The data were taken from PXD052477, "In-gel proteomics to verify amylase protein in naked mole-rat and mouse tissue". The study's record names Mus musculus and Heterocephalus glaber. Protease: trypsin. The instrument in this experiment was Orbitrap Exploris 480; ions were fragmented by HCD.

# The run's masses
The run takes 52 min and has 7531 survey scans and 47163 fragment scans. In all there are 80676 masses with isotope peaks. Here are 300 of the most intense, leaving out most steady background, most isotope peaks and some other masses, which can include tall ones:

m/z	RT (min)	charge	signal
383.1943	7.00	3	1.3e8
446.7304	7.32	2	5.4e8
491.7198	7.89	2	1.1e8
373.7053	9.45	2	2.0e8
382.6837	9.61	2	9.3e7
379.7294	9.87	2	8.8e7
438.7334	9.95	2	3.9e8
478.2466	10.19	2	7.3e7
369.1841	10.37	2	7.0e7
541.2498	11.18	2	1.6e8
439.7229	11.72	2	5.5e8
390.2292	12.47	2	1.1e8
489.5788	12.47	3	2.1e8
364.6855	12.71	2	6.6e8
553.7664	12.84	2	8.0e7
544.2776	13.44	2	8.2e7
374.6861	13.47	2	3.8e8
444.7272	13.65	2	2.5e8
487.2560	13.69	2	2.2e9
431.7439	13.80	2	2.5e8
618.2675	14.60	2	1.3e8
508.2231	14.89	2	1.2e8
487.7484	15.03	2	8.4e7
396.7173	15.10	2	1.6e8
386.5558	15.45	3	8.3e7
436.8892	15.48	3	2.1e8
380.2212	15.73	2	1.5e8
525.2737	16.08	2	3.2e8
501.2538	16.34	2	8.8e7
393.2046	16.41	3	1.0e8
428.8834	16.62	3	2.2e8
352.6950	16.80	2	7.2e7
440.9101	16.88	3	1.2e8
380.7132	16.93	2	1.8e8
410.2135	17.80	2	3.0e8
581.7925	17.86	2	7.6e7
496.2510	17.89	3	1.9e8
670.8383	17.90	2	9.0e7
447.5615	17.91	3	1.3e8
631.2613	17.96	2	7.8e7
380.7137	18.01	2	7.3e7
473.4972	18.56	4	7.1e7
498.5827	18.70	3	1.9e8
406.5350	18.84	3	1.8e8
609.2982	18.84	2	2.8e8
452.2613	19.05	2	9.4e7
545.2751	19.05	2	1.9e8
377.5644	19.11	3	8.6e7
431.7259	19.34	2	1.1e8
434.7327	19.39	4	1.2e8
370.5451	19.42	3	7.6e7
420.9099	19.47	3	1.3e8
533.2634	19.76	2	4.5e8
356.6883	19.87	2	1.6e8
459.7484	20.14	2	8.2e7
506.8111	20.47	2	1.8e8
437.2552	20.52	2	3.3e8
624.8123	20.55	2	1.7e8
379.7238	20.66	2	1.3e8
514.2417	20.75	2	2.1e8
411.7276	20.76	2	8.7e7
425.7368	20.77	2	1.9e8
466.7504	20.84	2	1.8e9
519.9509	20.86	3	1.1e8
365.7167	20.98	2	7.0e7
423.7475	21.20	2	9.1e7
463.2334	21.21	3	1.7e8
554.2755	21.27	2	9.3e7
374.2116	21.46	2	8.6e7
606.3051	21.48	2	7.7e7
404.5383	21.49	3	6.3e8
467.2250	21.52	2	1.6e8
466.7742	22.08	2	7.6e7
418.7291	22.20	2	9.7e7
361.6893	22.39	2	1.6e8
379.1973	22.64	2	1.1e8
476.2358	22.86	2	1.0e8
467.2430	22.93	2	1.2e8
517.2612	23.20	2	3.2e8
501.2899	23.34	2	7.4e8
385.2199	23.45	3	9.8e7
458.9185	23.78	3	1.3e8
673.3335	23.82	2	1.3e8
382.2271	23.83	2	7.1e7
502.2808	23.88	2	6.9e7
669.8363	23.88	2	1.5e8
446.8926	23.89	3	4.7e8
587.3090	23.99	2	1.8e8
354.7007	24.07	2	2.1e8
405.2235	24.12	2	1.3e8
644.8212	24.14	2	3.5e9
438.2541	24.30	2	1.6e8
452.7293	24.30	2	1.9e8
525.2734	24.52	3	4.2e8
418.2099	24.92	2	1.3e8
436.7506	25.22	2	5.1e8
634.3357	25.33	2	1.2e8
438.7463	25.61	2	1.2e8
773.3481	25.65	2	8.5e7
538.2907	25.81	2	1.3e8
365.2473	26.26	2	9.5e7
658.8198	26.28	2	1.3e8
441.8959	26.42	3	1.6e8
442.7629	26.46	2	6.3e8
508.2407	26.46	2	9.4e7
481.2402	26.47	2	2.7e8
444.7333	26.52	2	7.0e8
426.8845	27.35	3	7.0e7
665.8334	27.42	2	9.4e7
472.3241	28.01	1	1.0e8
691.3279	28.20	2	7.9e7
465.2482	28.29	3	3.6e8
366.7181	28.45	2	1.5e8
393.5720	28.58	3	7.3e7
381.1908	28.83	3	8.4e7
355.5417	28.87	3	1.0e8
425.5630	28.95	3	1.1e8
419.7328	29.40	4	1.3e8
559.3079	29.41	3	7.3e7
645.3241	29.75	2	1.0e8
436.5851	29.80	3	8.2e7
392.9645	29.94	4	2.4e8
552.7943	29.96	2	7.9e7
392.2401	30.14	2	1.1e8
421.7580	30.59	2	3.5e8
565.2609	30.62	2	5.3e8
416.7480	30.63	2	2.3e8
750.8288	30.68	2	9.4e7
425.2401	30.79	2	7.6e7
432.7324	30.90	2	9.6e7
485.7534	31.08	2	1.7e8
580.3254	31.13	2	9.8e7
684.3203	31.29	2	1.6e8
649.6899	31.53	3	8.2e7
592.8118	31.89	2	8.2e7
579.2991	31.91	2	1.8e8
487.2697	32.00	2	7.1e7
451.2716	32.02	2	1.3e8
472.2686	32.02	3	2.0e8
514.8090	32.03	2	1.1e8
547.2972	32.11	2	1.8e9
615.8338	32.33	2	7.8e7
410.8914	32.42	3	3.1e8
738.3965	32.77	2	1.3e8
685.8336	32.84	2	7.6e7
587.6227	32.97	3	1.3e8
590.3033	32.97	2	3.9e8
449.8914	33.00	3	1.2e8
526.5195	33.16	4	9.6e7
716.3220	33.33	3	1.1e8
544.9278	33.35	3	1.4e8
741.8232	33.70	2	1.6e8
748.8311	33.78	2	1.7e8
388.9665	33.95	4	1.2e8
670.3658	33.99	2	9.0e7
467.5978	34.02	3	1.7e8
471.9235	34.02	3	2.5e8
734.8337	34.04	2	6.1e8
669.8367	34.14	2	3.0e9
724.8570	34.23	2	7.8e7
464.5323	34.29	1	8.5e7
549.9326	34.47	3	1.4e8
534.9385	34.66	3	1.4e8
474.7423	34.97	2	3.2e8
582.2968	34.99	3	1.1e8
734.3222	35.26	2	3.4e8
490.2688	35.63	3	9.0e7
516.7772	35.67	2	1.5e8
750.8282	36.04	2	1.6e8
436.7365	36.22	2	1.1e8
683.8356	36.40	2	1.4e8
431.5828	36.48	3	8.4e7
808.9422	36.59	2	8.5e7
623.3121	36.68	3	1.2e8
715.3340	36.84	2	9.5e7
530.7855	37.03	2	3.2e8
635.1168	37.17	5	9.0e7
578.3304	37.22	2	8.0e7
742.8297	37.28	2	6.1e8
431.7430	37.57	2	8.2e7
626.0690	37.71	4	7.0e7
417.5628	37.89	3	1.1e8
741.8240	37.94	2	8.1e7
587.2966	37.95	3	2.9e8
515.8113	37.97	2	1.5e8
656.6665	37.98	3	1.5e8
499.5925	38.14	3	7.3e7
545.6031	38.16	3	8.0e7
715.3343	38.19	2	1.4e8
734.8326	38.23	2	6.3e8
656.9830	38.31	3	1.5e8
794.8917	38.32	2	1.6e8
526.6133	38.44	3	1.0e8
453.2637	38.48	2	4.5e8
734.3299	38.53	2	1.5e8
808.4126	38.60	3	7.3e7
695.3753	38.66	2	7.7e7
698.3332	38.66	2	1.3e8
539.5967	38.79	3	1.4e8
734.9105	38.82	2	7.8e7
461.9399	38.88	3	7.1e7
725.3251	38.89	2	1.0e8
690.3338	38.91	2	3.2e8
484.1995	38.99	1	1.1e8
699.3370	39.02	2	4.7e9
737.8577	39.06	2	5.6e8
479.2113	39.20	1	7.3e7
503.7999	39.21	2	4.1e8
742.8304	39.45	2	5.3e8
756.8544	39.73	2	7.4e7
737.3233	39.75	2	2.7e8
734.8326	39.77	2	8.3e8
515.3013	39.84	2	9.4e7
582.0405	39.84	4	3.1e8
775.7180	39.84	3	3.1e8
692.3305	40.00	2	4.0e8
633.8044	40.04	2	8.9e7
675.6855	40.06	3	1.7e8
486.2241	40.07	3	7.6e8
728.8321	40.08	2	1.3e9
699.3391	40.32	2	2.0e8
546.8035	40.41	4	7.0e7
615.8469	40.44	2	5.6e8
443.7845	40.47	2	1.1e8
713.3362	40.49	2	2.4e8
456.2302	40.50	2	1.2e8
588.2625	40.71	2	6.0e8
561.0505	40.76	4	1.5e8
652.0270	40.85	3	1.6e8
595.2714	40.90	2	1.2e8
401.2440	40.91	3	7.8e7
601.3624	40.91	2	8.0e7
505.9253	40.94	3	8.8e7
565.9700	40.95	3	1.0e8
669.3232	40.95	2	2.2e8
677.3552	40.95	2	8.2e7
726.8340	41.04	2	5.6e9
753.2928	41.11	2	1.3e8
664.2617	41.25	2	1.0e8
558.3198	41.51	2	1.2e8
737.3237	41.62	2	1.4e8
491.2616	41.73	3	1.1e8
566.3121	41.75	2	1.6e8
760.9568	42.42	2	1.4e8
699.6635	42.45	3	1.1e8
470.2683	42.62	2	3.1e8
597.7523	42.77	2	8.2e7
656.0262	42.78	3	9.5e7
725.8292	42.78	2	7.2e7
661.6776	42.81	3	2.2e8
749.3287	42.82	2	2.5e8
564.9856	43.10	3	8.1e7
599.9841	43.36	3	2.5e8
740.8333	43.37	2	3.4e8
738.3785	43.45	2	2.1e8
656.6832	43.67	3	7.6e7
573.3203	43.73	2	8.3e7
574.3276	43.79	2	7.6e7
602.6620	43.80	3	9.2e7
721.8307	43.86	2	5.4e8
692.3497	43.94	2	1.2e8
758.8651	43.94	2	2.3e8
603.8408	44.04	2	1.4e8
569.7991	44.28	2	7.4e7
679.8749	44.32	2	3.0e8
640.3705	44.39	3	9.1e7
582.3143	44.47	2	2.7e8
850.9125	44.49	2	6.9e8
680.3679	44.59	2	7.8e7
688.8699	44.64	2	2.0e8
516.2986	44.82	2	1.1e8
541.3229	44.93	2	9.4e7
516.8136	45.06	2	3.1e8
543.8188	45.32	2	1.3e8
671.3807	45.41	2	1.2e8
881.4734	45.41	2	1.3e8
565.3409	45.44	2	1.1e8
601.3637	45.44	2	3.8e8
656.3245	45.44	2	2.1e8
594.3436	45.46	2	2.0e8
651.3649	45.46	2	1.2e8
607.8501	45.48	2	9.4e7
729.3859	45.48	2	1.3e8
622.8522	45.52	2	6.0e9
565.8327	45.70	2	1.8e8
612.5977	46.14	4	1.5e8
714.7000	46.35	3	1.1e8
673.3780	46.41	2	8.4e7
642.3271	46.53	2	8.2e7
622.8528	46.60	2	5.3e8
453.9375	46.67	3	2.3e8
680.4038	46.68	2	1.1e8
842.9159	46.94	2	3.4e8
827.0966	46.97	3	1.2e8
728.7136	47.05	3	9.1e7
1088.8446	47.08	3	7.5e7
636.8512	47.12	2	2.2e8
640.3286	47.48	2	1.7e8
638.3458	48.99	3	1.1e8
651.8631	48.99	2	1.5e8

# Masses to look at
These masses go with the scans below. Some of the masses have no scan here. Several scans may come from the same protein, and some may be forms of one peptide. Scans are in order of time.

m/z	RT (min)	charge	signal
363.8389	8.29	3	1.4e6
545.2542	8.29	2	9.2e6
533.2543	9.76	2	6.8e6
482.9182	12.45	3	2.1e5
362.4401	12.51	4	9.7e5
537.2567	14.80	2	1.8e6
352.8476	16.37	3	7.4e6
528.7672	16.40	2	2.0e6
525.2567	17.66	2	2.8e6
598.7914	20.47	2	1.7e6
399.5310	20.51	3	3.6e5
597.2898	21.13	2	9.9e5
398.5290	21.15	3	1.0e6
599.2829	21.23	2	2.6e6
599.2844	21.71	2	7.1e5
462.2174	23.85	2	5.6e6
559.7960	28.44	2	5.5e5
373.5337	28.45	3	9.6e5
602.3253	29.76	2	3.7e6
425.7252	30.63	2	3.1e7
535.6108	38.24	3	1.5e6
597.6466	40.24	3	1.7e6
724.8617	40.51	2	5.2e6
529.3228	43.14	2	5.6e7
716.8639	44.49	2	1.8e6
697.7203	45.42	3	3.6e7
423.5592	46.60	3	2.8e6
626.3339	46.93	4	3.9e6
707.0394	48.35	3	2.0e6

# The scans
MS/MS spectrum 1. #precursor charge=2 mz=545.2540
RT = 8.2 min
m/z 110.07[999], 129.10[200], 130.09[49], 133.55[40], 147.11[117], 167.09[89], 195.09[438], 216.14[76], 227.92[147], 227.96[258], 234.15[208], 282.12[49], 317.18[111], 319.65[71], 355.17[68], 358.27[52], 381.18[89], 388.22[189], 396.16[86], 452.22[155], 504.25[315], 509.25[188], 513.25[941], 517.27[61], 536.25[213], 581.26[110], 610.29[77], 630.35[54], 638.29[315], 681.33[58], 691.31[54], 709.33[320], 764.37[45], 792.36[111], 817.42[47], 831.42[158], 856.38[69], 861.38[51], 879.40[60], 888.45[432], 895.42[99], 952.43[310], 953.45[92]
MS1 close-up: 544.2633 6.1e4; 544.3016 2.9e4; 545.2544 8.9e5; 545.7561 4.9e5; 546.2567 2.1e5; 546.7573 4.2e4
ID: HGSNLEAM[Oxidation]SK
Match confidence: very strong
Annotation:
| m/z | ion |
|---|---|
| 110.07 | immonium H |
| 513.25 | parent-CH4SO++ |
| 195.09 | b2 |
| 888.45 | y9-CH4SO |
| 709.33 | b7 |
| 638.29 | b6 |
| 952.43 | y9 |
| 536.25 | parent-H2O++ |
| 234.15 | y2 |
| 129.10 | y1-H2O |
| 388.22 | y4-CH4SO |
| 509.25 | b5 |
| 831.42 | y8-CH4SO |
| 452.22 | y4 |
| 147.11 | y1 |
| 317.18 | y3-CH4SO |
| 581.26 | y5 |
| 895.42 | y8 |
| 167.09 | a2 |
| 381.18 | y3 |
| 396.16 | b4 |
| 216.14 | y2-H2O |
| 319.65 | b6++ |
| 355.17 | b7++ |
| 517.27 | y5-CH4SO |
| 681.33 | a7 |
| 630.35 | y6-CH4SO |
| 130.09 | y1-NH3 |
| 282.12 | b3 |

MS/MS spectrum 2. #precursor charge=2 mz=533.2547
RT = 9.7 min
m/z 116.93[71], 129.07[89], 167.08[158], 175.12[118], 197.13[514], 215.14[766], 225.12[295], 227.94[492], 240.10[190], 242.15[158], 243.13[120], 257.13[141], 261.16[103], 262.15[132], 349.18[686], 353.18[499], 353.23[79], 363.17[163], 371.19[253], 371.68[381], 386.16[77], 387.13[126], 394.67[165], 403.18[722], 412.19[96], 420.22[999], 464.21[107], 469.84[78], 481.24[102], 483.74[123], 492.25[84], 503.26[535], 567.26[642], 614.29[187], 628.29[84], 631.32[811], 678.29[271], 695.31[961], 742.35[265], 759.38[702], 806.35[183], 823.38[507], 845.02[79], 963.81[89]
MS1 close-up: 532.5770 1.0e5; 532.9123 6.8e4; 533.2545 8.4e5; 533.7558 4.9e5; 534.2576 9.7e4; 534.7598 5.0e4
ID: ELQQM[Oxidation]ASSR
Match confidence: very strong
Annotation:
| m/z | ion |
|---|---|
| 420.22 | y4 |
| 695.31 | y6 |
| 631.32 | y6-CH4SO |
| 215.14 | a2 |
| 403.18 | y7-H2O++ |
| 759.38 | y7-CH4SO |
| 349.18 | y3 |
| 567.26 | y5 |
| 503.26 | y5-CH4SO |
| 823.38 | y7 |
| 353.18 | b3-H2O |
| 225.12 | b2-H2O |
| 678.29 | y6-NH3 |
| 371.19 | b3 |
| 806.35 | y7-NH3 |
| 242.15 | internal-LQ |
| 257.13 | internal-QQ |
| 262.15 | y2 |
| 243.13 | b2 |
| 175.12 | y1 |
| 481.24 | b4-H2O |
| 412.19 | y7++ |
| 628.29 | b5-H2O |

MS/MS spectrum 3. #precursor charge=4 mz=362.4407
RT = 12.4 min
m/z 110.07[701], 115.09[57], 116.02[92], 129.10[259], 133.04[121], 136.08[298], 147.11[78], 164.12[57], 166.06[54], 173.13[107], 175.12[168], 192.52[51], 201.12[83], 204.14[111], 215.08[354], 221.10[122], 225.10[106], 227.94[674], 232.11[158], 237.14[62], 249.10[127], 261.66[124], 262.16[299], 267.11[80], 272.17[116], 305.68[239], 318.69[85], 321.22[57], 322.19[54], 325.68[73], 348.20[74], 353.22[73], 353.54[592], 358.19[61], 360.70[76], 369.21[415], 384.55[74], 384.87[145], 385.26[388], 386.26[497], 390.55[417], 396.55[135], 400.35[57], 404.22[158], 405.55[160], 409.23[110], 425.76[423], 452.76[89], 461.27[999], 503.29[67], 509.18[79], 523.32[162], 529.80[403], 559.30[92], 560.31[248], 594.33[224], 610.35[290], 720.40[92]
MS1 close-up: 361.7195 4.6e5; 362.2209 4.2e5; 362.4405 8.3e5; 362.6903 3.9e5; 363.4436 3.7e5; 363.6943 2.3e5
ID: C[Carbamidomethyl]VEHALTARHPR
Match confidence: very strong
Annotation:
| m/z | ion |
|---|---|
| 461.27 | y8++ |
| 110.07 | immonium H |
| 353.54 | y9+++ |
| 425.76 | y7++ |
| 369.21 | y6++ |
| 529.80 | y9++ |
| 594.33 | y10++ |
| 175.12 | y1 |
| 232.11 | a2 |
| 396.55 | y10+++ |
| 249.10 | internal-EH-H2O |
| 133.04 | a1 |
| 272.17 | y2 |
| 409.23 | y3 |
| 720.40 | y6-NH3 |
| 452.76 | y8-NH3++ |
| 318.69 | y5++ |
| 267.11 | internal-EH |
| 360.70 | y6-NH3++ |
| 358.19 | parent-NH3++++ |
| 322.19 | internal-HAL |

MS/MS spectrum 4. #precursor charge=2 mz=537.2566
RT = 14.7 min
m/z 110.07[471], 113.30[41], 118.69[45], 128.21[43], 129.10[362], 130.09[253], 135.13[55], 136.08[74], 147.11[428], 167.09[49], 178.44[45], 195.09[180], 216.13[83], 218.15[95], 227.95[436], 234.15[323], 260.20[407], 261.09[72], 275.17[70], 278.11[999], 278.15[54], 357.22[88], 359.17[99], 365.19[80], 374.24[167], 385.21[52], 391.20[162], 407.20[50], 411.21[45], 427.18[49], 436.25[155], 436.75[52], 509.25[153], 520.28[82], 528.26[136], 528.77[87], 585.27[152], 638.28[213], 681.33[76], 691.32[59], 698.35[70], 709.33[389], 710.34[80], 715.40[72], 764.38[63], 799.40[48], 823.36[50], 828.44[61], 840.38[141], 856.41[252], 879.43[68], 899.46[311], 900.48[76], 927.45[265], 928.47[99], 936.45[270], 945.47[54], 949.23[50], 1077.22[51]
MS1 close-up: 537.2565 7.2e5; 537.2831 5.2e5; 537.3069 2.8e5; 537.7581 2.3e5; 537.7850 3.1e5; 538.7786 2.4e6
Relative to scan 1, the neutral mass is about 15.99 Da lighter. Recurring here: that scan's b2, b5, b6, b7, y1 and y2. Moved by the same mass: scan 1's y3 to 365.19, y8 to 879.43, y9 to 936.45.
ID: HGSNLEAMSK
Match confidence: very strong
Annotation:
| m/z | ion |
|---|---|
| 110.07 | immonium H |
| 147.11 | y1 |
| 709.33 | b7 |
| 129.10 | y1-H2O |
| 234.15 | y2 |
| 936.45 | y9 |
| 130.09 | y1-NH3 |
| 638.28 | b6 |
| 195.09 | b2 |
| 509.25 | b5 |
| 840.38 | b8 |
| 216.13 | y2-H2O |
| 365.19 | y3 |
| 681.33 | a7 |
| 879.43 | y8 |
| 691.32 | b7-H2O |
| 167.09 | a2 |
Further peaks fit a co-eluting peptide: SDRPELTGAK [z=2] - y2 218.15, y3 275.17, b3 359.17, b6 698.35, b7 799.40, b9 927.45

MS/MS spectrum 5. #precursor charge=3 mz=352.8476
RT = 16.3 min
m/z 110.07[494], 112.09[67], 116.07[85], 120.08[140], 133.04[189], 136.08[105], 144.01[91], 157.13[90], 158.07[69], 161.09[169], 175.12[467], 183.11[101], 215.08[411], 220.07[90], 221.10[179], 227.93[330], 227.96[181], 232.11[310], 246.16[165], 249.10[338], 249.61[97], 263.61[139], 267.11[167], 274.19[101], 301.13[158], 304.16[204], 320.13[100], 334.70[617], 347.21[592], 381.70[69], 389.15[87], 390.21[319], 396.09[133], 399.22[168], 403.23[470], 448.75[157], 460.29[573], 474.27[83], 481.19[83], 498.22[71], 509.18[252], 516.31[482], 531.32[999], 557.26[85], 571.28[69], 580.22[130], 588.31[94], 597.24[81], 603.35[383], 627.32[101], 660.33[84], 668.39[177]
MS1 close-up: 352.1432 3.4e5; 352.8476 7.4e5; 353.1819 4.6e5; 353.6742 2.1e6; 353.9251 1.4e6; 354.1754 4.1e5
Against scan 3, this peptide measures about 390.21 Da lighter. Recurring here: scan 3's y1. Shifted by that mass, divided by the ion's charge: that scan's y9++ to 334.70 (y6++ here), y10++ to 399.22 (y7++ here).
ID: C[Carbamidomethyl]VEHALTAR
Match confidence: very strong
Annotation:
| m/z | ion |
|---|---|
| 531.32 | y5 |
| 334.70 | y6++ |
| 347.21 | y3 |
| 460.29 | y4 |
| 110.07 | immonium H |
| 175.12 | y1 |
| 249.10 | internal-EH-H2O |
| 390.21 | y7-H2O++ |
| 232.11 | a2 |
| 133.04 | a1 |
| 668.39 | y6 |
| 399.22 | y7++ |
| 267.11 | internal-EH |
| 246.16 | y2 |
| 448.75 | y8++ |
| 263.61 | b4++ |
| 389.15 | b3 |
| 597.24 | b5 |
| 112.09 | immonium R-NH3 |

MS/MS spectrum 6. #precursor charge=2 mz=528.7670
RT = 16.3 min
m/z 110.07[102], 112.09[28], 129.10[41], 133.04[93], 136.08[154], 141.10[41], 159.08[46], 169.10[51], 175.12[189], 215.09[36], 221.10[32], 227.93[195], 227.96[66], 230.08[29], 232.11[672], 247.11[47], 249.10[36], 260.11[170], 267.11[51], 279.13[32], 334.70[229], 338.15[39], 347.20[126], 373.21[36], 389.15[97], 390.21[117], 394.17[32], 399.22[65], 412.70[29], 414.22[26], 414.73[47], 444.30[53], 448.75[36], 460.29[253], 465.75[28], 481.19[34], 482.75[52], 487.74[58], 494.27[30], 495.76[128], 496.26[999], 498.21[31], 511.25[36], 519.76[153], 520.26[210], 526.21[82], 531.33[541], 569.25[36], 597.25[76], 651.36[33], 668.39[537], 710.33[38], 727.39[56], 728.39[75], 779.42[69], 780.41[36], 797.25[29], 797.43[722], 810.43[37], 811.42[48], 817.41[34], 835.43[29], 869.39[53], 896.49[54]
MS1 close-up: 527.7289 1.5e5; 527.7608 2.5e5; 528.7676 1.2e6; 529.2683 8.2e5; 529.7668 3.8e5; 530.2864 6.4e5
The same neutral mass as scan 5, in a different charge state and at about the same time. Recurring here: scan 5's y1, y3, y4, y5, y6, y6++, y7++ and y8++.
ID: C[Carbamidomethyl]VEHALTAR
Match confidence: very strong
Annotation:
| m/z | ion |
|---|---|
| 797.43 | y7 |
| 232.11 | a2 |
| 531.33 | y5 |
| 668.39 | y6 |
| 460.29 | y4 |
| 334.70 | y6++ |
| 520.26 | parent-NH3++ |
| 175.12 | y1 |
| 260.11 | b2 |
| 519.76 | parent-H2O++ |
| 347.20 | y3 |
| 390.21 | y7-H2O++ |
| 110.07 | immonium H |
| 389.15 | b3 |
| 133.04 | a1 |
| 526.21 | b4 |
| 597.25 | b5 |
| 779.42 | y7-H2O |
| 399.22 | y7++ |
| 896.49 | y8 |
| 267.11 | internal-EH |
| 338.15 | internal-EHA |
| 710.33 | b6 |
| 448.75 | y8++ |
| 780.41 | y7-NH3 |
| 569.25 | a5 |
| 249.10 | internal-EH-H2O |
| 651.36 | y6-NH3 |
| 498.21 | a4 |
| 112.09 | immonium R-NH3 |

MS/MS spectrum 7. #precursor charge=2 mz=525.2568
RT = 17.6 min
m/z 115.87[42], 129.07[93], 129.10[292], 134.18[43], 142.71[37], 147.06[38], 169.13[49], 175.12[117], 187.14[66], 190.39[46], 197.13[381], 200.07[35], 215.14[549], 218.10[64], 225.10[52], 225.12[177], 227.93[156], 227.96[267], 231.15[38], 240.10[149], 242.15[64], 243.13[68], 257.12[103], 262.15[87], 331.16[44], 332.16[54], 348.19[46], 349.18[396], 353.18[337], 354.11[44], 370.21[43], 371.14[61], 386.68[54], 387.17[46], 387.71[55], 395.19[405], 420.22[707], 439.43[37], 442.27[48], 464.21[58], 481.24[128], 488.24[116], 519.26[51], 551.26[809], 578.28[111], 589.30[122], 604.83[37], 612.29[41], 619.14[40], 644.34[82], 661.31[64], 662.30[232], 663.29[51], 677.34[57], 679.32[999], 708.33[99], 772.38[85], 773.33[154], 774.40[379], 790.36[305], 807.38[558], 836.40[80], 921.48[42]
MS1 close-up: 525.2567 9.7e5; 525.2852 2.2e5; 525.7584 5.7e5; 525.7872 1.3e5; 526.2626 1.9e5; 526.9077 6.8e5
Relative to scan 2, this peptide measures about 16.00 Da lighter. The peaks in common include scan 2's b2, y1, y2, y3 and y4. Moved by the same mass: scan 2's y5 to 551.26, y6 to 679.32, y7 to 807.38.
ID: ELQQMASSR
Match confidence: very strong
Annotation:
| m/z | ion |
|---|---|
| 679.32 | y6 |
| 551.26 | y5 |
| 420.22 | y4 |
| 807.38 | y7 |
| 215.14 | a2 |
| 395.19 | y7-H2O++ |
| 349.18 | y3 |
| 353.18 | b3-H2O |
| 790.36 | y7-NH3 |
| 662.30 | y6-NH3 |
| 225.12 | b2-H2O |
| 481.24 | b4-H2O |
| 175.12 | y1 |
| 257.12 | internal-QQ |
| 262.15 | y2 |
| 243.13 | b2 |
| 242.15 | internal-LQ |
| 661.31 | y6-H2O |
| 332.16 | y3-NH3 |
| 331.16 | y6-H2O++ |
| 370.21 | internal-LQQ |

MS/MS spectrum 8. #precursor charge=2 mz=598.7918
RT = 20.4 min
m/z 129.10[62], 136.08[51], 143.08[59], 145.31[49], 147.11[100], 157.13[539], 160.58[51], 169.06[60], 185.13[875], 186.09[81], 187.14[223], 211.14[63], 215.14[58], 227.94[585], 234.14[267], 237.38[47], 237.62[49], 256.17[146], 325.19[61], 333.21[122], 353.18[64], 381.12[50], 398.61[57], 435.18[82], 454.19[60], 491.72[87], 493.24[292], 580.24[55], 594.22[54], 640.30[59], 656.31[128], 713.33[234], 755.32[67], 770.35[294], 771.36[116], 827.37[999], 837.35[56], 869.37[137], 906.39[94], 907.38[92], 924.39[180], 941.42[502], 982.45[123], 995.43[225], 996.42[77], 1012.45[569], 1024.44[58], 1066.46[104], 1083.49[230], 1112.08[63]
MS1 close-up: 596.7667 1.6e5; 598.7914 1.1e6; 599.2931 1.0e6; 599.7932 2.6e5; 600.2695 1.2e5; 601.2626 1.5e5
ID: LAANGGGYC[Carbamidomethyl]VSK
Match confidence: strong
Next best: IAANGGGYC[Carbamidomethyl]VSK, very weak
Annotation, taking the likeliest candidate:
| m/z | ion |
|---|---|
| 827.37 | y8 |
| 185.13 | b2 |
| 1012.45 | y10 |
| 157.13 | a2 |
| 941.42 | y9 |
| 770.35 | y7 |
| 493.24 | y4 |
| 234.14 | y2 |
| 713.33 | y6 |
| 1083.49 | y11 |
| 995.43 | y10-NH3 |
| 924.39 | y9-NH3 |
| 256.17 | b3 |
| 656.31 | y5 |
| 333.21 | y3 |
| 1066.46 | y11-NH3 |
| 147.11 | y1 |
| 186.09 | internal-AN |
| 353.18 | b4-NH3 |
| 129.10 | y1-H2O |
| 143.08 | internal-AA |
| 136.08 | immonium Y |
| 381.12 | internal-GYC[Carbamidomethyl] |

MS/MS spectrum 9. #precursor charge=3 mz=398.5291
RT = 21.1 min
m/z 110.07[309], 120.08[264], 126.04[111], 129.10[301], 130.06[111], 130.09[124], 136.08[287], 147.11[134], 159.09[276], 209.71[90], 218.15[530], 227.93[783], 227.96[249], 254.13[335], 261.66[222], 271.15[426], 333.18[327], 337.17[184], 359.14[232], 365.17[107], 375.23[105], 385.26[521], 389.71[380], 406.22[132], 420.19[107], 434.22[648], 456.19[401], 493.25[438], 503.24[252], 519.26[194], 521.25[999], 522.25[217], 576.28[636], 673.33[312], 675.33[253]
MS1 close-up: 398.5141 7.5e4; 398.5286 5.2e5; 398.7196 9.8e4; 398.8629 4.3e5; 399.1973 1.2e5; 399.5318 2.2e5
ID: NRYSPGWDAK
Match confidence: very strong
Annotation:
| m/z | ion |
|---|---|
| 521.25 | b4 |
| 434.22 | b3 |
| 576.28 | y5 |
| 218.15 | y2 |
| 493.25 | a4 |
| 271.15 | b2 |
| 456.19 | internal-PGWD |
| 254.13 | b2-NH3 |
| 333.18 | y3 |
| 673.33 | y6 |
| 129.10 | y1-H2O |
| 136.08 | immonium Y |
| 159.09 | immonium W |
| 675.33 | b6 |
| 503.24 | b4-H2O |
| 359.14 | internal-GWD |
| 519.26 | y4 |
| 337.17 | y6++ |
| 147.11 | y1 |
| 406.22 | a3 |
| 130.09 | y1-NH3 |

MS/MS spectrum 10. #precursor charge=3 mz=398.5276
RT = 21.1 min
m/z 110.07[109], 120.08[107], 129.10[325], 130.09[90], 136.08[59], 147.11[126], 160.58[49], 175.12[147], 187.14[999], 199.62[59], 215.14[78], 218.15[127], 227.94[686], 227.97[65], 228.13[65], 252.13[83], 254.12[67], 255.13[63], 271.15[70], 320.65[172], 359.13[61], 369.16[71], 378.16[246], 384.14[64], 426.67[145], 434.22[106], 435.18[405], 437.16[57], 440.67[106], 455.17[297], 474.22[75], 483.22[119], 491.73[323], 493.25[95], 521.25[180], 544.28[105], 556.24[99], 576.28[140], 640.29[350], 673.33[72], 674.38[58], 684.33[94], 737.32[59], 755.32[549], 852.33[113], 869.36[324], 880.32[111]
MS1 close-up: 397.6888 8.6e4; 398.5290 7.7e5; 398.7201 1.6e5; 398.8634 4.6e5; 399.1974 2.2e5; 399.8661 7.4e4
Same precursor as scan 9 and at about the same time. Shared peaks include that scan's b2, b3, b4, y1, y2, y5 and y6.
ID: NRYSPGWDAK
Match confidence: strong
Annotation:
| m/z | ion |
|---|---|
| 129.10 | y1-H2O |
| 521.25 | b4 |
| 576.28 | y5 |
| 218.15 | y2 |
| 147.11 | y1 |
| 434.22 | b3 |
| 493.25 | a4 |
| 130.09 | y1-NH3 |
| 673.33 | y6 |
| 271.15 | b2 |
| 254.12 | b2-NH3 |
| 136.08 | immonium Y |

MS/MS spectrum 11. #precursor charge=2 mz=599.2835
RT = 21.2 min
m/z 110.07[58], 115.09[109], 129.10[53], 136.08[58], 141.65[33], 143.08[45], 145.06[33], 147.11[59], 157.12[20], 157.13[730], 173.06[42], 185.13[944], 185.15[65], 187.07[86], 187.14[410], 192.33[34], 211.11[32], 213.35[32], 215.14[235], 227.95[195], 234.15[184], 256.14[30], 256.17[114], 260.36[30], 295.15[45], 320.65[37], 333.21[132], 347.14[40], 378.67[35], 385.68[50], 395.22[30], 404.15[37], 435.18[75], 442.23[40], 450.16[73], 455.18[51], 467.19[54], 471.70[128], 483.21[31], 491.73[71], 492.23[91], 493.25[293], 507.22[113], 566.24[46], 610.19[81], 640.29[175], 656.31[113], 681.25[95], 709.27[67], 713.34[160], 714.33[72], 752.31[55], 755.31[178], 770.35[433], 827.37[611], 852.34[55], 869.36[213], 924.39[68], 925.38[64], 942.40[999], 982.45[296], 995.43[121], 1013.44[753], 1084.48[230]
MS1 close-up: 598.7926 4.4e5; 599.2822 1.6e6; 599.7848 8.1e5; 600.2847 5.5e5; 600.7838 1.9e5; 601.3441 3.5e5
ID: IAAN[Deamidated]GGGYC[Carbamidomethyl]VSK
Match confidence: weak
Next best: LAAN[Deamidated]GGGYC[Carbamidomethyl]VSK, weak
Annotation, taking the likeliest candidate:
| m/z | ion |
|---|---|
| 942.40 | y9 |
| 185.13 | b2 |
| 1013.44 | y10 |
| 157.13 | a2 |
| 827.37 | y8 |
| 770.35 | y7 |
| 493.25 | y4 |
| 1084.48 | y11 |
| 234.15 | y2 |
| 713.34 | y6 |
| 333.21 | y3 |
| 471.70 | y9++ |
| 995.43 | y10-H2O |
| 256.17 | b3 |
| 656.31 | y5 |
| 507.22 | y10++ |
| 115.09 | internal-AA-CO |
| 187.07 | internal-AN[Deamidated] |
| 924.39 | y9-H2O |
| 925.38 | y9-NH3 |
| 147.11 | y1 |
| 136.08 | immonium Y |
| 129.10 | y1-H2O |
| 385.68 | y7++ |
| 143.08 | internal-AA |
| 173.06 | internal-N[Deamidated]G |
| 145.06 | internal-N[Deamidated]G-CO |

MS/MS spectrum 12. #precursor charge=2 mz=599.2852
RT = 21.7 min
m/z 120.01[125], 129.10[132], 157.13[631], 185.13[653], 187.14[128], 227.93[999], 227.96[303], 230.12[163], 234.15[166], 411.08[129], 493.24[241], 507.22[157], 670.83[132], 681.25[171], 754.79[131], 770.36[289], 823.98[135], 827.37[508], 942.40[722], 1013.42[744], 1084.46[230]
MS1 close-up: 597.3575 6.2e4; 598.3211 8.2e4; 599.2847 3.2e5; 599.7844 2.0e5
ID: IAAN[Deamidated]GGGYC[Carbamidomethyl]VSK
Match confidence: weak
Next best: LAAN[Deamidated]GGGYC[Carbamidomethyl]VSK, weak
Annotation, taking the likeliest candidate:
| m/z | ion |
|---|---|
| 1013.42 | y10 |
| 942.40 | y9 |
| 185.13 | b2 |
| 157.13 | a2 |
| 827.37 | y8 |
| 770.36 | y7 |
| 493.24 | y4 |
| 1084.46 | y11 |
| 234.15 | y2 |
| 507.22 | y10++ |
| 129.10 | y1-H2O |

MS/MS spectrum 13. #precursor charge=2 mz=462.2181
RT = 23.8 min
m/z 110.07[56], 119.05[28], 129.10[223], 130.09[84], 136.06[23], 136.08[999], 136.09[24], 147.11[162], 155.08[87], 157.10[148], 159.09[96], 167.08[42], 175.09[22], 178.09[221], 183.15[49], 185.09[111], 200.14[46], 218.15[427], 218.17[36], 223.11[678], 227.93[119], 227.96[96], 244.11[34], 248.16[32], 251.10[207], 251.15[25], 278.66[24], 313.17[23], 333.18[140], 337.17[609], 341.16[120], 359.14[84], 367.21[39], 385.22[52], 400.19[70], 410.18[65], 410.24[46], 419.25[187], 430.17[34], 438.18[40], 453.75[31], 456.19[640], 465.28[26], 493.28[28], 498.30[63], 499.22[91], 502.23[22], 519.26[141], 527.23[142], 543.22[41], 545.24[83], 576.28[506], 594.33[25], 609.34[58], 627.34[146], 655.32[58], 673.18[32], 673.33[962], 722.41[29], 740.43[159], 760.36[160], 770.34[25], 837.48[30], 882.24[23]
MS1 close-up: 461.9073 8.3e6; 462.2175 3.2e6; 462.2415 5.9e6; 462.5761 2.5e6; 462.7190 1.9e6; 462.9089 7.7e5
Relative to scan 10, the neutral mass is about 270.14 Da lighter. Recurring here: scan 10's y1, y2, y5 and y6. Moved by the same mass: scan 10's b4 to 251.10 (b2 here).
ID: YSPGWDAK
Match confidence: very strong
Annotation:
| m/z | ion |
|---|---|
| 136.08 | immonium Y |
| 673.33 | y6 |
| 223.11 | a2 |
| 456.19 | internal-PGWD |
| 337.17 | y6++ |
| 576.28 | y5 |
| 218.15 | y2 |
| 129.10 | y1-H2O |
| 251.10 | b2 |
| 147.11 | y1 |
| 760.36 | y7 |
| 157.10 | internal-SP-CO |
| 527.23 | internal-PGWDA |
| 519.26 | y4 |
| 333.18 | y3 |
| 341.16 | internal-PGW |
| 185.09 | internal-SP |
| 159.09 | immonium W |
| 155.08 | internal-PG |
| 359.14 | internal-GWD |
| 130.09 | y1-NH3 |
| 655.32 | y6-H2O |
| 200.14 | y2-H2O |
| 167.08 | internal-SP-H2O |
| 244.11 | internal-GW |
| 430.17 | internal-GWDA |
| 502.23 | y4-NH3 |

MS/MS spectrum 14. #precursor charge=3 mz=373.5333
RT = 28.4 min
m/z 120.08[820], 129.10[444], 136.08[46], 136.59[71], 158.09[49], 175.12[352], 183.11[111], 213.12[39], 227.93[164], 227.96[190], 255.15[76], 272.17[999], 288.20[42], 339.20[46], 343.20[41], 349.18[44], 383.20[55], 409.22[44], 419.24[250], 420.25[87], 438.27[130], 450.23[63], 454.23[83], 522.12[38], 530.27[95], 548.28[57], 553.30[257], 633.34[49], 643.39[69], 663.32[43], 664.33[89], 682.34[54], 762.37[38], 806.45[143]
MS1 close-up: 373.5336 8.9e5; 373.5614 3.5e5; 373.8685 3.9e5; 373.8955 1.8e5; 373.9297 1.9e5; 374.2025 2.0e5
ID: EVKVDEFPR
Match confidence: very strong
Annotation:
| m/z | ion |
|---|---|
| 272.17 | y2 |
| 120.08 | immonium F |
| 175.12 | y1 |
| 553.30 | b5-H2O |
| 419.24 | y3 |
| 438.27 | b4-H2O |
| 530.27 | y4-H2O |
| 255.15 | y2-NH3 |
| 136.59 | y2++ |
| 548.28 | y4 |
| 682.34 | b6-H2O |
| 158.09 | y1-NH3 |
| 339.20 | b3-H2O |
| 343.20 | internal-KVD |
| 762.37 | y6 |

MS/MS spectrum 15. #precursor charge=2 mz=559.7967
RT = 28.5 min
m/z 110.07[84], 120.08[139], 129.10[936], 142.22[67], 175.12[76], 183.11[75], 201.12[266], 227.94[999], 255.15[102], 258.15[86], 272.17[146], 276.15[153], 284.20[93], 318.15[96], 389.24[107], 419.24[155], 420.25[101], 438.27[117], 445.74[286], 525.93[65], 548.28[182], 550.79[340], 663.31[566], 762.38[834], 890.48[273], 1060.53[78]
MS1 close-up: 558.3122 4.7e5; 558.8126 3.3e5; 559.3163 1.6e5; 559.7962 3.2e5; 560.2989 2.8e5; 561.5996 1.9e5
The same neutral mass as scan 14, in a different charge state and at about the same time. The peaks in common include that scan's y1, y2, y3, y4 and y6.
ID: EVKVDEFPR
Match confidence: very strong
Annotation:
| m/z | ion |
|---|---|
| 762.38 | y6 |
| 663.31 | y5 |
| 550.79 | parent-H2O++ |
| 445.74 | y7++ |
| 890.48 | y7 |
| 201.12 | a2 |
| 548.28 | y4 |
| 419.24 | y3 |
| 272.17 | y2 |
| 120.08 | immonium F |
| 438.27 | b4-H2O |
| 255.15 | y2-NH3 |
| 175.12 | y1 |

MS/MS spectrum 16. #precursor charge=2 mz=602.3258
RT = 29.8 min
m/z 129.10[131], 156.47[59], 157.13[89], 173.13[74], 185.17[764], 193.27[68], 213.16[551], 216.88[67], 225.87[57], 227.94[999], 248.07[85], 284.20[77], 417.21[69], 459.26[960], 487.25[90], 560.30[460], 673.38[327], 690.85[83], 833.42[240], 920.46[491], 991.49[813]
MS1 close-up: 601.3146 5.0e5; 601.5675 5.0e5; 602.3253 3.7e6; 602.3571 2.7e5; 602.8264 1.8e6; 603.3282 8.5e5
ID: VLASC[Carbamidomethyl]LTPSGAK
Match confidence: very strong
Annotation:
| m/z | ion |
|---|---|
| 459.26 | y5 |
| 991.49 | y10 |
| 185.17 | a2 |
| 213.16 | b2 |
| 920.46 | y9 |
| 560.30 | y6 |
| 673.38 | y7 |
| 833.42 | y8 |
| 129.10 | y1-H2O |
| 487.25 | y10-H2O++ |
| 284.20 | b3 |
| 417.21 | y8++ |

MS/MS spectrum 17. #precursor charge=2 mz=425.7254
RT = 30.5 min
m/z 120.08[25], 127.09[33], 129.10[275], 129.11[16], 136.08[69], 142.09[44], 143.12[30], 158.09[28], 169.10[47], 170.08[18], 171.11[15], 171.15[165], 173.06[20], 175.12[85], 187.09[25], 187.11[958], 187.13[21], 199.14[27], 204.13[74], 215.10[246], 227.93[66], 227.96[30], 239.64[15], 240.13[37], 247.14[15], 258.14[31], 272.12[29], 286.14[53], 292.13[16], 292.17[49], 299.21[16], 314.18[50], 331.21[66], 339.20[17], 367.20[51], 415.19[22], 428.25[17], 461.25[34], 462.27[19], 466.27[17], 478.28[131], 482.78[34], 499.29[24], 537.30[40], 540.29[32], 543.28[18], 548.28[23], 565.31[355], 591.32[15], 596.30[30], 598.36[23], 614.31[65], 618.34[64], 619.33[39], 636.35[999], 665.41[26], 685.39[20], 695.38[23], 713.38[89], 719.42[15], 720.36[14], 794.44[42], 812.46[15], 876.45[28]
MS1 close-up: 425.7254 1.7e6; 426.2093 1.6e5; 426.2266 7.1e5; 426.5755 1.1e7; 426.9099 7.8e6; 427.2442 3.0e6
ID: DVASFGVR
Match confidence: very strong
Annotation:
| m/z | ion |
|---|---|
| 636.35 | y6 |
| 187.11 | a2 |
| 565.31 | y5 |
| 215.10 | b2 |
| 478.28 | y4 |
| 175.12 | y1 |
| 331.21 | y3 |
| 618.34 | y6-H2O |
| 286.14 | b3 |
| 314.18 | y3-NH3 |
| 461.25 | y4-NH3 |
| 258.14 | a3 |
| 143.12 | internal-VA-CO |
| 158.09 | y1-NH3 |
| 120.08 | immonium F |
| 548.28 | y5-NH3 |
| 129.11 | immonium R |
| 292.13 | internal-SFG |
| 171.11 | internal-VA |
| 239.64 | y4++ |
Further peaks fit a co-eluting peptide: VVDGLEKAVYKG [z=3] - b2 199.14, y2 204.13, y3 367.20, y4 466.27, y5 537.30, y7 794.44

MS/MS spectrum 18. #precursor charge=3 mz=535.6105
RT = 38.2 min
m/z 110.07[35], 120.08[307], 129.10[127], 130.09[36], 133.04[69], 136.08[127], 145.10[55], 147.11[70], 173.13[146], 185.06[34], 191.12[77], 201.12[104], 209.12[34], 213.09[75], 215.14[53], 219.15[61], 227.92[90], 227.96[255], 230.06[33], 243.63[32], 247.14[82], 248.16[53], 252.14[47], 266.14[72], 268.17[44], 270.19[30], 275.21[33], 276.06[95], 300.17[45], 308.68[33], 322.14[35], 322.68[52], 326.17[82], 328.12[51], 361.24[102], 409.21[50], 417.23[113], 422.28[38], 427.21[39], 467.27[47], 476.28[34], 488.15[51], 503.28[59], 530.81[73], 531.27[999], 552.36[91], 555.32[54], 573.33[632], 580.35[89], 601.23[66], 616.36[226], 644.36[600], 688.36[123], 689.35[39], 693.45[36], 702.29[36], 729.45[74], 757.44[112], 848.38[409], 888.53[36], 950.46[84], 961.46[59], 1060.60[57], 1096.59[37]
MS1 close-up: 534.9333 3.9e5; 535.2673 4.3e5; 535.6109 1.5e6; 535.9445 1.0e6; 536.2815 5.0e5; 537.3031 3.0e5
ID: RLM[Oxidation]NLIC[Carbamidomethyl]DPDLTK
Match confidence: very strong
Annotation:
| m/z | ion |
|---|---|
| 531.27 | b4 |
| 573.33 | y5 |
| 644.36 | b5 |
| 848.38 | y7 |
| 616.36 | a5 |
| 129.10 | y1-H2O |
| 688.36 | y6 |
| 417.23 | b3 |
| 757.44 | b6 |
| 361.24 | y3 |
| 276.06 | internal-C[Carbamidomethyl]D |
| 326.17 | internal-PDL |
| 213.09 | internal-DP |
| 729.45 | a6 |
| 266.14 | b4++ |
| 147.11 | y1 |
| 133.04 | immonium C(cam) |
| 503.28 | a4 |
| 961.46 | y8 |
| 555.32 | y5-H2O |
| 215.14 | internal-LT |
| 248.16 | y2 |
| 322.68 | b5++ |
| 488.15 | internal-C[Carbamidomethyl]DPD |
| 328.12 | internal-DPD |
| 693.45 | b6-CH4SO |
| 130.09 | y1-NH3 |
| 476.28 | y4 |
| 209.12 | b3++ |
| 270.19 | b2 |

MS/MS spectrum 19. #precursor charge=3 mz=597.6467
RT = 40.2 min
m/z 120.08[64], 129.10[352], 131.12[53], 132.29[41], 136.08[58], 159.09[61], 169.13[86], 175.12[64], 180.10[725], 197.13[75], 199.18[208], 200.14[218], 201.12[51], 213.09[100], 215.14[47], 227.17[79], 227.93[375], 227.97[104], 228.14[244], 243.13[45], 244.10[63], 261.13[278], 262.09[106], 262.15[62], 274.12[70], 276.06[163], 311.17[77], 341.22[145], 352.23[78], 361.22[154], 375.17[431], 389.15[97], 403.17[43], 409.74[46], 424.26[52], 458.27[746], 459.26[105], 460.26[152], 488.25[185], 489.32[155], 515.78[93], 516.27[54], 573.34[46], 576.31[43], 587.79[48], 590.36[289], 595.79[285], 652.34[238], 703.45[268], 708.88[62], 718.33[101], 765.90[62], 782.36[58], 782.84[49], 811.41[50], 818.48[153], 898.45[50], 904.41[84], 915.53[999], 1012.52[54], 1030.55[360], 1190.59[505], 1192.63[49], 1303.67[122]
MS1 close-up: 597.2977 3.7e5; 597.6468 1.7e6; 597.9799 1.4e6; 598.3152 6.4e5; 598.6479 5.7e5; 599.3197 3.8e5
ID: LM[Oxidation]NLIC[Carbamidomethyl]DPDLTKVSR
Match confidence: very strong
Annotation:
| m/z | ion |
|---|---|
| 915.53 | y8 |
| 458.27 | y8++ |
| 1190.59 | y10 |
| 375.17 | b3 |
| 1030.55 | y9 |
| 590.36 | y5 |
| 595.79 | y10++ |
| 261.13 | b2 |
| 703.45 | y6 |
| 228.14 | internal-NL |
| 652.34 | y11++ |
| 200.14 | internal-NL-CO |
| 199.18 | internal-LI-CO |
| 488.25 | b4 |
| 276.06 | internal-C[Carbamidomethyl]D |
| 489.32 | y4 |
| 361.22 | y3 |
| 818.48 | y7 |
| 460.26 | a4 |
| 341.22 | internal-NLI |
| 1303.67 | y11 |
| 262.09 | internal-M[Oxidation]N |
| 213.09 | internal-DP |
| 389.15 | internal-IC[Carbamidomethyl]D |
| 515.78 | y9++ |
| 227.17 | internal-LI |
| 352.23 | y6++ |
| 311.17 | b3-CH4SO |
| 197.13 | b2-CH4SO |
| 274.12 | internal-IC[Carbamidomethyl] |
| 175.12 | y1 |
| 708.88 | y12++ |
| 765.90 | y13++ |
| 262.15 | y2 |
| 424.26 | b4-CH4SO |
| 215.14 | internal-LT |
| 573.34 | y5-NH3 |
| 409.74 | y7++ |
| 576.31 | parent-CH4SO+++ |

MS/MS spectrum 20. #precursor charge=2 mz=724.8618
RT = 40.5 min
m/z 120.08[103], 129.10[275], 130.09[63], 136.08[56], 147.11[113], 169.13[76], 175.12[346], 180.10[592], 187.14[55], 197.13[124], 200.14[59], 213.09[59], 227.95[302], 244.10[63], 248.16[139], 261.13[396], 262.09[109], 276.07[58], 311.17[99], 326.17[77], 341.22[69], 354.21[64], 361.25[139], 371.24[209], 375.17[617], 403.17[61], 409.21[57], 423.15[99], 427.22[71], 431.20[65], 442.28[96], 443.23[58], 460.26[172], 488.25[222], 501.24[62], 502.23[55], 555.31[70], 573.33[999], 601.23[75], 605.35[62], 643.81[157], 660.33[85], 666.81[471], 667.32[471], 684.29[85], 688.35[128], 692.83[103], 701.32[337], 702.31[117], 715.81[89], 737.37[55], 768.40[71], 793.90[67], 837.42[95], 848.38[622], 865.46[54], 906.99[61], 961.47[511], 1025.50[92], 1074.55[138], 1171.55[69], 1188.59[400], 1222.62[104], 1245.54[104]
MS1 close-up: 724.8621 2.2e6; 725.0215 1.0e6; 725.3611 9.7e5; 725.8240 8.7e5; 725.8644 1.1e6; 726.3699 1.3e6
Compared with scan 18, the neutral mass is about 156.10 Da lighter. Recurring here: scan 18's y1, y2, y3, y5, y6, y7 and y8. Shifted by that mass: that scan's b3 to 261.13 (b2 here), b4 to 375.17 (b3 here), b5 to 488.25 (b4 here).
ID: LM[Oxidation]NLIC[Carbamidomethyl]DPDLTK
Match confidence: very strong
Annotation:
| m/z | ion |
|---|---|
| 573.33 | y5 |
| 848.38 | y7 |
| 375.17 | b3 |
| 961.47 | y8 |
| 1188.59 | y10 |
| 261.13 | b2 |
| 129.10 | y1-H2O |
| 488.25 | b4 |
| 460.26 | a4 |
| 248.16 | y2 |
| 361.25 | y3 |
| 1074.55 | y9 |
| 688.35 | y6 |
| 197.13 | b2-CH4SO |
| 147.11 | y1 |
| 262.09 | internal-M[Oxidation]N |
| 311.17 | b3-CH4SO |
| 326.17 | internal-PDL |
| 427.22 | internal-PDLT |
| 555.31 | y5-H2O |
| 341.22 | internal-NLI |
| 1171.55 | y10-NH3 |
| 130.09 | y1-NH3 |
| 213.09 | internal-DP |
| 276.07 | internal-C[Carbamidomethyl]D |
| 502.23 | internal-LIC[Carbamidomethyl]D |

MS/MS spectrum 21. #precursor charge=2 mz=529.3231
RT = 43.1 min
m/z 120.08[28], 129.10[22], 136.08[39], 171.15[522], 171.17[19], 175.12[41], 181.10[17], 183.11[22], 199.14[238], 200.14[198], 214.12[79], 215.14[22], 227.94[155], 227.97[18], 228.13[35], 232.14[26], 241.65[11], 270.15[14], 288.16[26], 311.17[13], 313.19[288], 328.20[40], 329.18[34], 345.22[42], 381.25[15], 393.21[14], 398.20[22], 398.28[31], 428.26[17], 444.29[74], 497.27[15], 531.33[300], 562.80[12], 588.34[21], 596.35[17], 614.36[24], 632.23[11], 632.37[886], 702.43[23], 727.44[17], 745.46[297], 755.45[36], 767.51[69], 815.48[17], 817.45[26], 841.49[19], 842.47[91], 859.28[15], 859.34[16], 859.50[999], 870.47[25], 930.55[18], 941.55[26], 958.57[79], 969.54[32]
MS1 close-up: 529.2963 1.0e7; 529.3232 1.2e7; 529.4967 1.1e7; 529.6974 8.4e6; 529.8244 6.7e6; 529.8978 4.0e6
ID: VVNITSVLGR
Match confidence: very strong
Annotation:
| m/z | ion |
|---|---|
| 859.50 | y8 |
| 632.37 | y6 |
| 171.15 | a2 |
| 531.33 | y5 |
| 745.46 | y7 |
| 313.19 | b3 |
| 199.14 | b2 |
| 200.14 | internal-NI-CO |
| 842.47 | y8-NH3 |
| 214.12 | internal-VN |
| 958.57 | y9 |
| 444.29 | y4 |
| 345.22 | y3 |
| 175.12 | y1 |
| 328.20 | y3-NH3 |
| 228.13 | internal-NI |
| 329.18 | internal-NIT |
| 941.55 | y9-NH3 |
| 232.14 | y2 |
| 288.16 | internal-TSV |
| 614.36 | b6 |
| 215.14 | internal-IT |
| 841.49 | y8-H2O |
| 727.44 | y7-H2O |
| 270.15 | internal-TSV-H2O |
| 311.17 | internal-NIT-H2O |

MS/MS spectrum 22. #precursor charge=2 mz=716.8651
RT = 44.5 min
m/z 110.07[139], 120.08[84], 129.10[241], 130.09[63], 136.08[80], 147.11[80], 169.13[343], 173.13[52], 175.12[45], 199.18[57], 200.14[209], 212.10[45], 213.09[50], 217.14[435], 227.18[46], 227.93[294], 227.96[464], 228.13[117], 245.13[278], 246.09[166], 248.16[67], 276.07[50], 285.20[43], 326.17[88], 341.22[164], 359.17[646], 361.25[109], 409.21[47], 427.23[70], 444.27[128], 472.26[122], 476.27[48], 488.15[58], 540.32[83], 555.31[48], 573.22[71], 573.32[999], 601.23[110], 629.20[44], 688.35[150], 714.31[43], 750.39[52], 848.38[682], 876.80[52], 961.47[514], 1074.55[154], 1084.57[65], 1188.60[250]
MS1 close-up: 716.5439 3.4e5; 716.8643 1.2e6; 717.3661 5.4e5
Relative to scan 20, the neutral mass is about 15.99 Da lighter. Recurring here: that scan's y2, y3, y5, y6, y7, y8, y9 and y10. Shifted by that mass: scan 20's b2 to 245.13, b3 to 359.17, b4 to 472.26.
ID: LMNLIC[Carbamidomethyl]DPDLTK
Match confidence: very strong
Annotation:
| m/z | ion |
|---|---|
| 573.32 | y5 |
| 848.38 | y7 |
| 359.17 | b3 |
| 961.47 | y8 |
| 217.14 | a2 |
| 245.13 | b2 |
| 1188.60 | y10 |
| 129.10 | y1-H2O |
| 200.14 | internal-NL-CO |
| 246.09 | internal-MN |
| 341.22 | internal-NLI |
| 1074.55 | y9 |
| 688.35 | y6 |
| 444.27 | a4 |
| 472.26 | b4 |
| 228.13 | internal-NL |
| 361.25 | y3 |
| 147.11 | y1 |
| 248.16 | y2 |
| 130.09 | y1-NH3 |
| 488.15 | internal-C[Carbamidomethyl]DPD |
| 199.18 | internal-LI-CO |
| 276.07 | internal-C[Carbamidomethyl]D |
| 213.09 | internal-DP |
| 476.27 | y4 |
| 227.18 | internal-LI |

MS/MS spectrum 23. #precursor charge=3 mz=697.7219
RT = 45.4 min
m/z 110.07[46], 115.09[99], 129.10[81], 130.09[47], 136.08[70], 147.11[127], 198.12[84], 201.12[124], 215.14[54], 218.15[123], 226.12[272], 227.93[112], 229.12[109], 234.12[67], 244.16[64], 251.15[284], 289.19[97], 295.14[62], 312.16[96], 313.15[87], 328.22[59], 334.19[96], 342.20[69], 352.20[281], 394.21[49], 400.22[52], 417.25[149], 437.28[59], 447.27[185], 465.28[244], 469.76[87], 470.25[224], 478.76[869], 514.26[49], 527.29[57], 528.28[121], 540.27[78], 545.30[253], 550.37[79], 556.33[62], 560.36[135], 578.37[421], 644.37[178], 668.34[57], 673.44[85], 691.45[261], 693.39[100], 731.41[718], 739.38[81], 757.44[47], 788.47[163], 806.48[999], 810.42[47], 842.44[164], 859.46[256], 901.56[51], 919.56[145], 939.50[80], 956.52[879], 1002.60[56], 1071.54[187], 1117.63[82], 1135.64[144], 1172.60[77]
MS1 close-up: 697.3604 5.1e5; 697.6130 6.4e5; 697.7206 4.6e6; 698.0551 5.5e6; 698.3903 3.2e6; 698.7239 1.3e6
ID: LHTILLDITDPQSVQQAAK
Match confidence: very strong
Annotation:
| m/z | ion |
|---|---|
| 806.48 | b7 |
| 956.52 | y9 |
| 478.76 | y9++ |
| 731.41 | y7 |
| 578.37 | b5 |
| 251.15 | b2 |
| 352.20 | b3 |
| 226.12 | internal-PQ |
| 691.45 | b6 |
| 859.46 | y8 |
| 545.30 | y5 |
| 465.28 | b4 |
| 470.25 | y9-NH3++ |
| 1071.54 | y10 |
| 447.27 | b4-H2O |
| 644.37 | y6 |
| 842.44 | y8-NH3 |
| 788.47 | b7-H2O |
| 417.25 | y4 |
| 919.56 | b8 |
| 1135.64 | b10 |
| 560.36 | b5-H2O |
| 147.11 | y1 |
| 201.12 | y2-NH3 |
| 218.15 | y2 |
| 528.28 | y5-NH3 |
| 229.12 | internal-LD |
| 289.19 | y3 |
| 334.19 | b3-H2O |
| 469.76 | y9-H2O++ |
| 313.15 | internal-PQS |
| 673.44 | b6-H2O |
| 198.12 | internal-PQ-CO |
| 1117.63 | b10-H2O |
| 129.10 | y1-H2O |
| 939.50 | y9-NH3 |
| 550.37 | a5 |
| 1172.60 | y11 |
| 342.20 | internal-LLD |
| 295.14 | internal-PQS-H2O |
| 437.28 | a4 |
| 328.22 | internal-TIL |
| 668.34 | internal-PQSVQQ |
| 1002.60 | b9-H2O |
| 215.14 | internal-TI |
| 400.22 | y4-NH3 |
| 901.56 | b8-H2O |
| 130.09 | y1-NH3 |
| 110.07 | immonium H |

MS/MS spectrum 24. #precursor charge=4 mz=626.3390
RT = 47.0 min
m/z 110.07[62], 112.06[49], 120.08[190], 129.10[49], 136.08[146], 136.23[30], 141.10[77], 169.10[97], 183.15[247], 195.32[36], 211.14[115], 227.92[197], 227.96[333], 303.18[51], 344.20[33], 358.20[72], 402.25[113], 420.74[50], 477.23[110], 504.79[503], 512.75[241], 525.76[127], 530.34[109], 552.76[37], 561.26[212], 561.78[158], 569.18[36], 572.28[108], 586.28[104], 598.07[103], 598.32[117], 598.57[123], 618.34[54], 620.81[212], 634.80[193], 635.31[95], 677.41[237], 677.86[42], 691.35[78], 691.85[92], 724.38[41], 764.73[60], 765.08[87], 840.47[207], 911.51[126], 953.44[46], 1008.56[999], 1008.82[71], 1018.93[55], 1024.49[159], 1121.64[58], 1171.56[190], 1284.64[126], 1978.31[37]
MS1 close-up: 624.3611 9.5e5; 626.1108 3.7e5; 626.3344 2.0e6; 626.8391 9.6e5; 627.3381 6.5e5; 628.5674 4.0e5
ID: LPPALQAHYGDAFLPAYFKVQR
Match confidence: strong
Annotation:
| m/z | ion |
|---|---|
| 1008.56 | y8 |
| 504.79 | y8++ |
| 183.15 | a2 |
| 677.41 | y5 |
| 840.47 | y6 |
| 120.08 | immonium F |
| 136.08 | immonium Y |
| 911.51 | y7 |
| 598.57 | y21++++ 2nd isotope |
| 598.32 | y21++++ isotope |
| 211.14 | b2 |
| 402.25 | y3 |
| 530.34 | y4 |
| 598.07 | y21++++ |
| 169.10 | internal-PA |
| 691.85 | b13++ isotope |
| 691.35 | b13++ |
| 141.10 | internal-PA-CO |
| 110.07 | immonium H |
| 764.73 | y20+++ |
| 1121.64 | y9 |
| 303.18 | y2 |
| 420.74 | y6++ |

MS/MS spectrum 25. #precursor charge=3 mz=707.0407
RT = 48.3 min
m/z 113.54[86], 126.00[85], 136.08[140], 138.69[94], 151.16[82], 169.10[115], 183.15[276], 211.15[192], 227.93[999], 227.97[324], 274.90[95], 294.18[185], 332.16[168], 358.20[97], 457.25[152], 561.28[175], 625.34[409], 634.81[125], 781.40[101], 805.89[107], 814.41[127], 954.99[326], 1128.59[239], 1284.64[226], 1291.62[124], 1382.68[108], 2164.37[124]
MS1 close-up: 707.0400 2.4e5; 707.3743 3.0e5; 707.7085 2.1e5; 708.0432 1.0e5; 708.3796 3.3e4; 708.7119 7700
Relative to scan 24, the neutral mass is about 383.23 Da lighter. Recurring here: that scan's b2. Moved by the same mass: scan 24's y5 to 294.18 (y2 here), y6 to 457.25 (y3 here), y8 to 625.34 (y5 here).
ID: LPPALQAHYGDAFLPAYFK
Match confidence: strong
Annotation:
| m/z | ion |
|---|---|
| 625.34 | y5 |
| 954.99 | y17++ |
| 183.15 | a2 |
| 1128.59 | y10 |
| 211.15 | b2 |
| 294.18 | y2 |
| 332.16 | internal-PAY |
| 457.25 | y3 |
| 136.08 | immonium Y |
| 814.41 | y14++ |
| 169.10 | internal-PA |
| 805.89 | y14-NH3++ |

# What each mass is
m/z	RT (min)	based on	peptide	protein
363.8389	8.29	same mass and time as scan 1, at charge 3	HGSNLEAM[Oxidation]SK	ACAT2
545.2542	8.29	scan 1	HGSNLEAM[Oxidation]SK	ACAT2
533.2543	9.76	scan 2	ELQQM[Oxidation]ASSR	Rdh5
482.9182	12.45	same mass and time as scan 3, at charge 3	C[Carbamidomethyl]VEHALTARHPR	Rdh5
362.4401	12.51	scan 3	C[Carbamidomethyl]VEHALTARHPR	Rdh5
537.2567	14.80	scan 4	HGSNLEAMSK	ACAT2
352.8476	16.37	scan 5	C[Carbamidomethyl]VEHALTAR	Rdh5
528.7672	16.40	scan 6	C[Carbamidomethyl]VEHALTAR	Rdh5
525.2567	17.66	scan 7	ELQQMASSR	Rdh5
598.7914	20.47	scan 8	LAANGGGYC[Carbamidomethyl]VSK	Rdh5
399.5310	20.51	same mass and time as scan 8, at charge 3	LAANGGGYC[Carbamidomethyl]VSK	Rdh5
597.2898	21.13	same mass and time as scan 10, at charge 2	NRYSPGWDAK	Rdh5
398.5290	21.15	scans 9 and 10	NRYSPGWDAK	Rdh5
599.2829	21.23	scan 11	IAAN[Deamidated]GGGYC[Carbamidomethyl]VSK (I or L uncertain)	Rdh5
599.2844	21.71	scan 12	IAAN[Deamidated]GGGYC[Carbamidomethyl]VSK (I or L uncertain)	Rdh5
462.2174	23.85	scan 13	YSPGWDAK	Rdh5
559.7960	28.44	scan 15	EVKVDEFPR	ACAT2
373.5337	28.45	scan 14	EVKVDEFPR	ACAT2
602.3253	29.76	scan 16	VLASC[Carbamidomethyl]LTPSGAK	Rdh5
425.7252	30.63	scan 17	DVASFGVR	Rdh5
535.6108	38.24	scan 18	RLM[Oxidation]NLIC[Carbamidomethyl]DPDLTK	Rdh5
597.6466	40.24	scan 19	LM[Oxidation]NLIC[Carbamidomethyl]DPDLTKVSR	Rdh5
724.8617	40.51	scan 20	LM[Oxidation]NLIC[Carbamidomethyl]DPDLTK	Rdh5
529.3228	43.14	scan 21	VVNITSVLGR	Rdh5
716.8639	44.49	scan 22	LMNLIC[Carbamidomethyl]DPDLTK	Rdh5
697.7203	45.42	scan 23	LHTILLDITDPQSVQQAAK	Rdh5
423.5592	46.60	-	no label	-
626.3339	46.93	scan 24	LPPALQAHYGDAFLPAYFKVQR	Rdh5
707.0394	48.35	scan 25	LPPALQAHYGDAFLPAYFK	Rdh5

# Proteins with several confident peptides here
- Scans 1, 4, 14 and 15: 2 peptides of Acetyl-CoA acetyltransferase, cytosolic (ACAT2, A0A0P6K240, Heterocephalus glaber). These scans cover residues 215-233 of its 397 residues.
- Scans 2, 3, 5, 6, 7, 8, 9, 10, 11, 12, 13, 16, 17, 18, 19, 20, 21, 22, 23, 24 and 25: 16 peptides of 11-cis retinol dehydrogenase (Rdh5, G5BBA6, Heterocephalus glaber). These scans cover residues 55-94, 158-179, 192-199 and 229-288 of its 318 residues.